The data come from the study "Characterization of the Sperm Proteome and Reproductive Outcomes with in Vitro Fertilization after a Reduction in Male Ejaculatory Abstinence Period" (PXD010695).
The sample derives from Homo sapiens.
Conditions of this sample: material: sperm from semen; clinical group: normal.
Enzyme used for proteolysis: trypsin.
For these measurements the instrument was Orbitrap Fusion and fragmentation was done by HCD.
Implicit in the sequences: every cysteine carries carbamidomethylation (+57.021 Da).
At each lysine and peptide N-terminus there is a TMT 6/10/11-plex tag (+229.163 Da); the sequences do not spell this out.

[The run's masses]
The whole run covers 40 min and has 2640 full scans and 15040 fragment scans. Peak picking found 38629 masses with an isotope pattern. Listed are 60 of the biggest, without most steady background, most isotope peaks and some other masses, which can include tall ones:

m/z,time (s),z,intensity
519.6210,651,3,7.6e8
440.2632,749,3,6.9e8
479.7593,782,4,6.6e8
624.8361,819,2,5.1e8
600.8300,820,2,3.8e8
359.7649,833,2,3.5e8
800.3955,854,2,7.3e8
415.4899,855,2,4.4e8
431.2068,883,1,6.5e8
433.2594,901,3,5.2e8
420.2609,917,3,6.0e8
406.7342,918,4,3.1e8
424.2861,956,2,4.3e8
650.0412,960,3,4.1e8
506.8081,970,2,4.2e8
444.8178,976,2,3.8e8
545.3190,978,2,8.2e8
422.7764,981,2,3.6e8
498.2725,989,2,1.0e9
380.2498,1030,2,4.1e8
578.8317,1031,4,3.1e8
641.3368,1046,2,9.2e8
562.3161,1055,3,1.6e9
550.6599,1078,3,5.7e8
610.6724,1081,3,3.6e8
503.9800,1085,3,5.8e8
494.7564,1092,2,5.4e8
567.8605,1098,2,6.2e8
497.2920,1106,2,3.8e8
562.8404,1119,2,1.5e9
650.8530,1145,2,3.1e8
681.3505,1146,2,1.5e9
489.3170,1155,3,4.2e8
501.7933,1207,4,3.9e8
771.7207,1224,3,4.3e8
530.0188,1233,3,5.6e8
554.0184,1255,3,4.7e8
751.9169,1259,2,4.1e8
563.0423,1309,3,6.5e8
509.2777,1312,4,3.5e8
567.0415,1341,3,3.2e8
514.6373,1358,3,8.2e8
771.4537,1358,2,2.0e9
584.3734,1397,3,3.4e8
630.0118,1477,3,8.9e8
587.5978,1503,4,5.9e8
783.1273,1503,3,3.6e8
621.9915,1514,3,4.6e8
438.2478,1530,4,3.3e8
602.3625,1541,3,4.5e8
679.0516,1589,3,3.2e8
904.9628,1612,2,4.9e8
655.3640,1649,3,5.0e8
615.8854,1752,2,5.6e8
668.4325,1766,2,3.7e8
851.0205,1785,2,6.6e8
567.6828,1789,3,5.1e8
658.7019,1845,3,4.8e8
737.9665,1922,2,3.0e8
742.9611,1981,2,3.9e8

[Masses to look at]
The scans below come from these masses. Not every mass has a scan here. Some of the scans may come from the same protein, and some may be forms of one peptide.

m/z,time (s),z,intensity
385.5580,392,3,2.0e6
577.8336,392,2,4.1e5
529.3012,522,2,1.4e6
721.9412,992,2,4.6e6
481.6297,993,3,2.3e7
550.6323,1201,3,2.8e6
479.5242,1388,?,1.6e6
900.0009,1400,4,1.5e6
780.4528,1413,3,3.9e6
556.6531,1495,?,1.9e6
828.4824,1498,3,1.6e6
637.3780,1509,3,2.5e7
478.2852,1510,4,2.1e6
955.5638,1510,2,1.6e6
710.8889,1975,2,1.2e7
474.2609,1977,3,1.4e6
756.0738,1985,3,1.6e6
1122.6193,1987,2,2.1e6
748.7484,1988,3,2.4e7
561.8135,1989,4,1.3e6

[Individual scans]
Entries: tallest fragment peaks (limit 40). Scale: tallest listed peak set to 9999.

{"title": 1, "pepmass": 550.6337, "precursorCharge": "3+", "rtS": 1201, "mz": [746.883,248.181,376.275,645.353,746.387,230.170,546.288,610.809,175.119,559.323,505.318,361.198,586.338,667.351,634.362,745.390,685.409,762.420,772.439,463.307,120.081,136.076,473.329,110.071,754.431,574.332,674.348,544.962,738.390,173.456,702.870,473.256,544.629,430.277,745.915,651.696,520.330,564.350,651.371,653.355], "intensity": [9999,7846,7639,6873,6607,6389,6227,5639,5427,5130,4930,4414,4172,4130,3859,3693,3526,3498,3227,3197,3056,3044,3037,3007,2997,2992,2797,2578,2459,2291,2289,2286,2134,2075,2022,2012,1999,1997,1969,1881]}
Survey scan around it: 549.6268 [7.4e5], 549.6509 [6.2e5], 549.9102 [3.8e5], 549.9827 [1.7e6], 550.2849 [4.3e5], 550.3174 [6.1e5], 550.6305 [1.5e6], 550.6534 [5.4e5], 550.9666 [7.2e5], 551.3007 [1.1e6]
Peaks accounted for: y1+ 175.119, y4+ 430.277, y5+ 559.323, y6+ 674.348, y7+ 745.390, b8++ 546.288, b9++ 610.809, b10++ 667.351, b11++ 702.870, b12++ 738.390, precursor-H2O+++ 544.629, precursor-NH3+++ 544.962, F immonium 120.081, cleaved tag 230.170
Proposed peptide: SRPTSFADELAAR [99%]

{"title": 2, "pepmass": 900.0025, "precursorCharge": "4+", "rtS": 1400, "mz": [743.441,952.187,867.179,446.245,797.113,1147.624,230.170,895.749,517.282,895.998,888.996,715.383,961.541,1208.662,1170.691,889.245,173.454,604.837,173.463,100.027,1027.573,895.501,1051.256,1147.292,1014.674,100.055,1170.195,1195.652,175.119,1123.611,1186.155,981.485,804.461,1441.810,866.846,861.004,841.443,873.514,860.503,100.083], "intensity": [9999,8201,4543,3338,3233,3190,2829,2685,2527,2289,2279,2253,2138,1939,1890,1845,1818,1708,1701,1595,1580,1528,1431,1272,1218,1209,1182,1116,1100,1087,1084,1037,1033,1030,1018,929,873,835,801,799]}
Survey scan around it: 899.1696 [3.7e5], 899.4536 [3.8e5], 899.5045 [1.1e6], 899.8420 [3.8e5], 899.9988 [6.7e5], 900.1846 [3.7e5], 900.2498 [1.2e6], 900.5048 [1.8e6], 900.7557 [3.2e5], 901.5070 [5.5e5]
Peaks accounted for: y1+ 175.119, y7+ 743.441, y12+ 1208.662, y12++ 604.837, y15++ 860.503, y21++ 1170.195, y27++ 1441.810, y27+++ 961.541, y29+++ 1027.573, y30+++ 1051.256, b2+ 446.245, b3+ 517.282, b5+ 715.383, b15++ 841.443, b20+++ 797.113, b25+++ 952.187, b20-H2O++ 1186.155, precursor-H2O++++ 895.501, precursor-NH3++++ 895.749, cleaved tag 230.170, y15++ isotope 861.004, precursor-NH3++++ isotope 895.998, y21++ isotope 1170.691
Proposed peptide: TDAPTPGSNSTPGLRPVPGKPPGVDPLASSLR [90%]

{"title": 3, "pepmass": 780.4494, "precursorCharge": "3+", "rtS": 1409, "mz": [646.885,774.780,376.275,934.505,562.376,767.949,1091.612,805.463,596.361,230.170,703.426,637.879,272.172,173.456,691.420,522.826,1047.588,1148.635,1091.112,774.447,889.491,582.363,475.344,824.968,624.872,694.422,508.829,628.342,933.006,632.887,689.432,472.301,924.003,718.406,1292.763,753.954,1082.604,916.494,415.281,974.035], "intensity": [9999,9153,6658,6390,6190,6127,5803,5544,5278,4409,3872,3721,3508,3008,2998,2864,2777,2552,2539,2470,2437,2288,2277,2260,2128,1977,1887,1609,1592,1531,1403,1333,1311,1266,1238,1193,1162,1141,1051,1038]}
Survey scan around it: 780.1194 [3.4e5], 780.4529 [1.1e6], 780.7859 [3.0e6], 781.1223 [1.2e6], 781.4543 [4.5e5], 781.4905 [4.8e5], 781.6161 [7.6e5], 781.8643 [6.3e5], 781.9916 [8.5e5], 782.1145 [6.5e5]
Peaks accounted for: y1+ 376.275, y2+ 475.344, y3+ 562.376, y4+ 691.420, y5+ 805.463, y6+ 934.505, y7+ 1047.588, y8+ 1148.635, b3++ 415.281, b4++ 472.301, b5++ 522.826, b6++ 596.361, b7+ 1292.763, b7++ 646.885, b8++ 703.426, b9++ 767.949, b10++ 824.968, b11++ 889.491, b12++ 933.006, y6-H2O+ 916.494, b7-H2O++ 637.879, b8-H2O++ 694.422, b12-H2O++ 924.003, b13-NH3++ 974.035, precursor-H2O+++ 774.447, precursor-NH3+++ 774.780, cleaved tag 230.170
Proposed peptide: LKENTFTIENESVK [99%]

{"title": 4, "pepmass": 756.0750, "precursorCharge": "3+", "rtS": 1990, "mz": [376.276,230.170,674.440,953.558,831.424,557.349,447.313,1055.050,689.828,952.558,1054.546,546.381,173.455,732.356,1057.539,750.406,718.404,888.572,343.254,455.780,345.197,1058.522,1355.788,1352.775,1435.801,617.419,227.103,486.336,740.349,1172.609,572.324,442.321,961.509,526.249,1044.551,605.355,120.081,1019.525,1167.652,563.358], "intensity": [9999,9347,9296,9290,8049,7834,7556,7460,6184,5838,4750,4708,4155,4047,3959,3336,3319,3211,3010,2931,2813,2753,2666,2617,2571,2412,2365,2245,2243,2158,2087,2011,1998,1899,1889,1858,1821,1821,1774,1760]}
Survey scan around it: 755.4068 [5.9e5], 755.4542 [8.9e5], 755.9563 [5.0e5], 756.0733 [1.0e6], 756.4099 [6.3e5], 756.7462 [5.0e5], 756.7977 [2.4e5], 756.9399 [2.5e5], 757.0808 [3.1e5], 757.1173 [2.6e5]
Peaks accounted for: y1+ 376.276, y2+ 447.313, y3+ 546.381, y4+ 617.419, y5+ 674.440, y7+ 888.572, y10++ 605.355, y12+ 1435.801, y12++ 718.404, y16++ 961.509, b1+ 345.197, b3+ 572.324, b4+ 732.356, b5+ 831.424, precursor-NH3+++ 750.406, int PE 227.103, cleaved tag 230.170
Proposed peptide: DLNCVPEIADTLGAVAK with a sodium ion in place of a proton (+21.982 Da) (unlocalised) [90%]

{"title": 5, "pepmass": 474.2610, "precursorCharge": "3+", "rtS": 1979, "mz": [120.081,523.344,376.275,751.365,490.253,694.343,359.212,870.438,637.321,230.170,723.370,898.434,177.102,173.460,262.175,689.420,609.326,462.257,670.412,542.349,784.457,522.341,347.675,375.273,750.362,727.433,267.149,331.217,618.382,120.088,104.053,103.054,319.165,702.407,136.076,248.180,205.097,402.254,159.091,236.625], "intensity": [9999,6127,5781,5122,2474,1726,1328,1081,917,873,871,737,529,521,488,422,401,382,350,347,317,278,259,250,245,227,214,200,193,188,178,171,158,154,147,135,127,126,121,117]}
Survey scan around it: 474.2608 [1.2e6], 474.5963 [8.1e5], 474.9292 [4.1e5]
Peaks accounted for: y1+ 376.275, y2+ 523.344, y2++ 262.175, y3+ 670.412, y4+ 727.433, y5+ 784.457, b1+ 359.212, b2+ 490.253, b3+ 637.321, b4+ 694.343, b5+ 751.365, b6+ 898.434, a1+ 331.217, a2+ 462.257, a3+ 609.326, a5+ 723.370, a6+ 870.438, int FG-CO 177.102, int FG 205.097, M immonium 104.053, F immonium 120.081, cleaved tag 230.170
Proposed peptide: EMFGGFFK [99%]

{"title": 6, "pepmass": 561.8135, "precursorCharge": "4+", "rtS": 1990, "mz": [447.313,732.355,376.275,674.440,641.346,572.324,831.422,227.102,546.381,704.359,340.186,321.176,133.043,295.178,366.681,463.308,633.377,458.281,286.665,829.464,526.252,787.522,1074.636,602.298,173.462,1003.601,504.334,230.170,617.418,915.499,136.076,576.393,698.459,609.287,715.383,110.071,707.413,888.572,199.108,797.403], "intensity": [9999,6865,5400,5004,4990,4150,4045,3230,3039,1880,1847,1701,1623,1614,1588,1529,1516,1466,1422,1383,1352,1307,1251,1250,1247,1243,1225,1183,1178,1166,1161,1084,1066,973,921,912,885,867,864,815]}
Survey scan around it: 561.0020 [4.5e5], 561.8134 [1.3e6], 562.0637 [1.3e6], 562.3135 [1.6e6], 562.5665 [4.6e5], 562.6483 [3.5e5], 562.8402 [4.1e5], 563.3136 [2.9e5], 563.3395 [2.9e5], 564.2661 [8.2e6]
Compared with scan 4, the neutral mass is about 21.98 Da lighter. Shared peaks include scan 4's b4+, b5+, y1+, y2+, y3+, y4+, y5+ and y7+. Shifted by that mass, divided by the ion's charge: that scan's y12++ to 707.413.
Peaks accounted for: y1+ 376.275, y2+ 447.313, y3+ 546.381, y4+ 617.418, y5+ 674.440, y6+ 787.522, y7+ 888.572, y8+ 1003.601, y9+ 1074.636, y12++ 707.413, b2+ 458.281, b3+ 572.324, b4+ 732.355, b5+ 831.422, a4+ 704.359, int PE-CO 199.108, int PE 227.102, int PEI 340.186, int PEIAD 526.252, C(cam) immonium 133.043, cleaved tag 230.170
Proposed peptide: DLNCVPEIADTLGAVAK [99%]

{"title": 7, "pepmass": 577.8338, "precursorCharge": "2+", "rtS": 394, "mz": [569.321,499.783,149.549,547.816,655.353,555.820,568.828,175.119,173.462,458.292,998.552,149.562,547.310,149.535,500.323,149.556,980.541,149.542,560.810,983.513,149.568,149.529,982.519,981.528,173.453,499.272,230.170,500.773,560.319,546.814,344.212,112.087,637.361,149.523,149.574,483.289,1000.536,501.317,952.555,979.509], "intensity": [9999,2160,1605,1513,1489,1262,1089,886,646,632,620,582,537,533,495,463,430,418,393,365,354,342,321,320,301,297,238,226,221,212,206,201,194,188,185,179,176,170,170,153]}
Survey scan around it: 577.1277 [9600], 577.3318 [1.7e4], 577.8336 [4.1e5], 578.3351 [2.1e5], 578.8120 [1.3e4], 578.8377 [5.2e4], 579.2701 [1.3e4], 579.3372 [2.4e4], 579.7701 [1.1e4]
Peaks accounted for: y1+ 175.119, y6+ 655.353, b1+ 344.212, b7+ 980.541, b2-NH3+ 483.289, b4-NH3+ 637.361, a7+ 952.555, precursor-H2O++ 568.828, precursor-NH3++ 569.321, R-NH3 immonium 112.087, cleaved tag 230.170
Proposed peptide: NRPGPQTR [85%]

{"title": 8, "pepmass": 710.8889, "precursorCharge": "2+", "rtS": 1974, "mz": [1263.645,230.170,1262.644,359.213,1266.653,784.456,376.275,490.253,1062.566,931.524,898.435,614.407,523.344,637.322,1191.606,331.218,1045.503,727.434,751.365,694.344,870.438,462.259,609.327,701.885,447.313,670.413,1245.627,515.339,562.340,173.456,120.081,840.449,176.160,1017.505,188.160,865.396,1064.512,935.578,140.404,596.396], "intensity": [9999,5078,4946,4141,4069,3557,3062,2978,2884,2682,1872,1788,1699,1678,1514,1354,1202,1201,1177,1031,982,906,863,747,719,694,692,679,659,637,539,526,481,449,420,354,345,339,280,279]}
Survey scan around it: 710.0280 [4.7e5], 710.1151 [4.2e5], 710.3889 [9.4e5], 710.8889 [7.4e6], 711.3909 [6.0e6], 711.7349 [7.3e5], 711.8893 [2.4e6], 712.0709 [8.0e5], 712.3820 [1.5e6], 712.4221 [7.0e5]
Same neutral mass as scan 5, in a different charge state and at about the same time. Recurring here: that scan's b4+, b5+, b6+, y1+, y2+, y3+, y4+ and y5+.
Peaks accounted for: y1+ 376.275, y2+ 523.344, y3+ 670.413, y4+ 727.434, y5+ 784.456, y6+ 931.524, y7+ 1062.566, b1+ 359.213, b2+ 490.253, b3+ 637.322, b4+ 694.344, b5+ 751.365, b6+ 898.435, b7+ 1045.503, a1+ 331.218, a2+ 462.259, a3+ 609.327, a6+ 870.438, a7+ 1017.505, precursor-H2O++ 701.885, F immonium 120.081, cleaved tag 230.170
Proposed peptide: EMFGGFFK [99%]

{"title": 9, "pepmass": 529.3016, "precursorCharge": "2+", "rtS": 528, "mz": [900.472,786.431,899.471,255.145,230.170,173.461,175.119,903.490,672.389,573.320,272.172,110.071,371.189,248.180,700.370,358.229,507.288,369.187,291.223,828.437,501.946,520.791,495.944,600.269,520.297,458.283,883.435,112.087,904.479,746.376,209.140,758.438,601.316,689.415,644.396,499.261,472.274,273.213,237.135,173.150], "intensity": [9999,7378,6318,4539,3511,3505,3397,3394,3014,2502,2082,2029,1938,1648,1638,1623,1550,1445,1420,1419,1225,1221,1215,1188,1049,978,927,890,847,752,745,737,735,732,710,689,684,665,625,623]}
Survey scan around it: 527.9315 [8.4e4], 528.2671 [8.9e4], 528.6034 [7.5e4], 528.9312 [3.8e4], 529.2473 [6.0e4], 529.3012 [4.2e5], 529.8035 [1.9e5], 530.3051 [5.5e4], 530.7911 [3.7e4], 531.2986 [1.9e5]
Peaks accounted for: y1+ 175.119, y2+ 272.172, y6+ 700.370, b1+ 358.229, b2+ 472.274, b3+ 573.320, b4+ 672.389, b5+ 786.431, y2-NH3+ 255.145, y3-NH3+ 369.187, a4+ 644.396, a5+ 758.438, precursor-H2O++ 520.297, precursor-NH3++ 520.791, R-NH3 immonium 112.087, cleaved tag 230.170
Proposed peptide: QNTVNPR [99%]

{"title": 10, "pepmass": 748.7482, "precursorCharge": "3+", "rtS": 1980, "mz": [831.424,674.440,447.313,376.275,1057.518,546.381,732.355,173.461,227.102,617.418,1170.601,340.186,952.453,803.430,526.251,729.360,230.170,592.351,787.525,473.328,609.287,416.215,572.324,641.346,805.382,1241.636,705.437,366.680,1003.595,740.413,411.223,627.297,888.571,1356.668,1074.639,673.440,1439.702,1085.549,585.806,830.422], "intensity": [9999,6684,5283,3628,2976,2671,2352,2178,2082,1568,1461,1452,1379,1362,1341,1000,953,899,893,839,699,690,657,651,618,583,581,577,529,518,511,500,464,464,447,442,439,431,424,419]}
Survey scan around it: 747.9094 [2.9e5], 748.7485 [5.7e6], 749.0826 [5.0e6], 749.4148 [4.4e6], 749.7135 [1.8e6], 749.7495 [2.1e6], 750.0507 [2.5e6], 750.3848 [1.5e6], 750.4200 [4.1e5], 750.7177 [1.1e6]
The same neutral mass as scan 6, at another charge and at about the same time. The peaks in common include scan 6's y2+, y3+, y4+, y5+, y6+, y7+, y8+ and y9+.
Peaks accounted for: y1+ 376.275, y2+ 447.313, y3+ 546.381, y4+ 617.418, y5+ 674.440, y6+ 787.525, y7+ 888.571, y8+ 1003.595, y9+ 1074.639, b3+ 572.324, b4+ 732.355, b5+ 831.424, b7+ 1057.518, b8+ 1170.601, b9+ 1241.636, b10+ 1356.668, b11-H2O+ 1439.702, a5+ 803.430, int PE 227.102, int PEI 340.186, int PEIA 411.223, int PEIAD 526.251, int PEIADT 627.297, cleaved tag 230.170
Proposed peptide: DLNCVPEIADTLGAVAK [99%]
Probably co-isolated: FCNPGFPIGCYITDK/3 at m/z 749.72, with y3+ 592.351, y4+ 705.437, b5+ 805.382, b6+ 952.453, y7+ 1085.549

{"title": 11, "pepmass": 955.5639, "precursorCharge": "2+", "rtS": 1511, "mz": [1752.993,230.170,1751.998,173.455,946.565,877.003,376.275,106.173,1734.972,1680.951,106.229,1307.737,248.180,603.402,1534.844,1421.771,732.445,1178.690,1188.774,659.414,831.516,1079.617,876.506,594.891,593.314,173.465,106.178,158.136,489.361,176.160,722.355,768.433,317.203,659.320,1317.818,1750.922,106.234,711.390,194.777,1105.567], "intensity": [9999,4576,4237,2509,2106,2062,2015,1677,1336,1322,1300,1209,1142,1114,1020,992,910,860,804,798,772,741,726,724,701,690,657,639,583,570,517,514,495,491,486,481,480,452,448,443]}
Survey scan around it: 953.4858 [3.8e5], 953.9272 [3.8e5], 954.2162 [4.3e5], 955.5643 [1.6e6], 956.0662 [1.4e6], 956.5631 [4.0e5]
Peaks accounted for: y1+ 376.275, y2+ 489.361, y3+ 603.402, y4+ 732.445, y5+ 831.516, y6+ 1188.774, y6++ 594.891, y7+ 1317.818, y7++ 659.414, b1+ 317.203, b3+ 593.314, b4+ 722.355, b5+ 1079.617, b6+ 1178.690, b7+ 1307.737, b8+ 1421.771, b8++ 711.390, b9+ 1534.844, precursor-H2O++ 946.565, cleaved tag 230.170
Proposed peptide: SFEEKVENLK [99%]

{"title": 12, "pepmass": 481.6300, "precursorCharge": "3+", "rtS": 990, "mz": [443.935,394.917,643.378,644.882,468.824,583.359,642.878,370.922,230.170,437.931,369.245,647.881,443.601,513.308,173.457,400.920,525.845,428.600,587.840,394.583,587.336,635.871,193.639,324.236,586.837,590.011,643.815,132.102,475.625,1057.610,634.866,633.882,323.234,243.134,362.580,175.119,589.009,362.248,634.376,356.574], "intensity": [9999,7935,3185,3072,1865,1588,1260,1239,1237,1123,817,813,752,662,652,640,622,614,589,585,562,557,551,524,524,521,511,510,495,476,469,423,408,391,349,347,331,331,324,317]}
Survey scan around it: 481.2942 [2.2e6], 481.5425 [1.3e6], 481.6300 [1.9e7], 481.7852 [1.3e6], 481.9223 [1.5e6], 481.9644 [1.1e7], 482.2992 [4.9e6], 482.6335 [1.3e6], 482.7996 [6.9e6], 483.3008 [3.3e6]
Peaks accounted for: y1+ 132.102, y7+ 1057.610, b1++ 193.639, y2-H2O+ 243.134, b4-NH3++ 468.824, b5-NH3++ 525.845, b6-NH3++ 583.359, b7-NH3++ 647.881, precursor-H2O+++ 475.625, cleaved tag 230.170
Proposed peptide: RPLKNDEL [90%]

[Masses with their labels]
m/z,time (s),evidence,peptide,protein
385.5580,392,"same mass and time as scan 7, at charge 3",NRPGPQTR,PRMT5
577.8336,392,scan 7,NRPGPQTR,PRMT5
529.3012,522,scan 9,QNTVNPR,ELP2
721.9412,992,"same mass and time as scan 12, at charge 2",RPLKNDEL,HYOU1
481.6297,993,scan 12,RPLKNDEL,HYOU1
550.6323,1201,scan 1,SRPTSFADELAAR,WASHC2A (or a close relative)
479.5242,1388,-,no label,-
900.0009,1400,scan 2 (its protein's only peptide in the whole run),TDAPTPGSNSTPGLRPVPGKPPGVDPLASSLR,TLE4 (rests on one peptide)
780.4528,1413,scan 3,LKENTFTIENESVK,ELP2
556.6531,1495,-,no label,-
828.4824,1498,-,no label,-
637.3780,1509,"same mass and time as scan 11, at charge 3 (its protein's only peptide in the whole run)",SFEEKVENLK,TPD52 (rests on one peptide)
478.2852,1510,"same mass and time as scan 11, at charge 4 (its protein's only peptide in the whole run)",SFEEKVENLK,TPD52 (rests on one peptide)
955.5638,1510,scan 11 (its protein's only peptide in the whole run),SFEEKVENLK,TPD52 (rests on one peptide)
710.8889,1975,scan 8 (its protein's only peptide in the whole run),EMFGGFFK,SNX5 (rests on one peptide)
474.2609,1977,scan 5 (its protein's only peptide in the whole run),EMFGGFFK,SNX5 (rests on one peptide)
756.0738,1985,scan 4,DLNCVPEIADTLGAVAK + a sodium ion in place of a proton (+21.982 Da) (site open),PRMT5
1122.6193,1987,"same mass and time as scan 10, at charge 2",DLNCVPEIADTLGAVAK,PRMT5
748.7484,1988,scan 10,DLNCVPEIADTLGAVAK,PRMT5
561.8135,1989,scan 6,DLNCVPEIADTLGAVAK,PRMT5

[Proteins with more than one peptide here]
- Scans 3 and 9: 2 peptides of Elongator complex protein 2 (ELP2, Q6IA86). These scans cover residues 255-268 and 370-376 of its 826 residues.
- Scans 4, 6, 7 and 10: 2 peptides of Protein arginine N-methyltransferase 5 (PRMT5, O14744). These scans cover residues 19-35 and 61-68 of its 637 residues.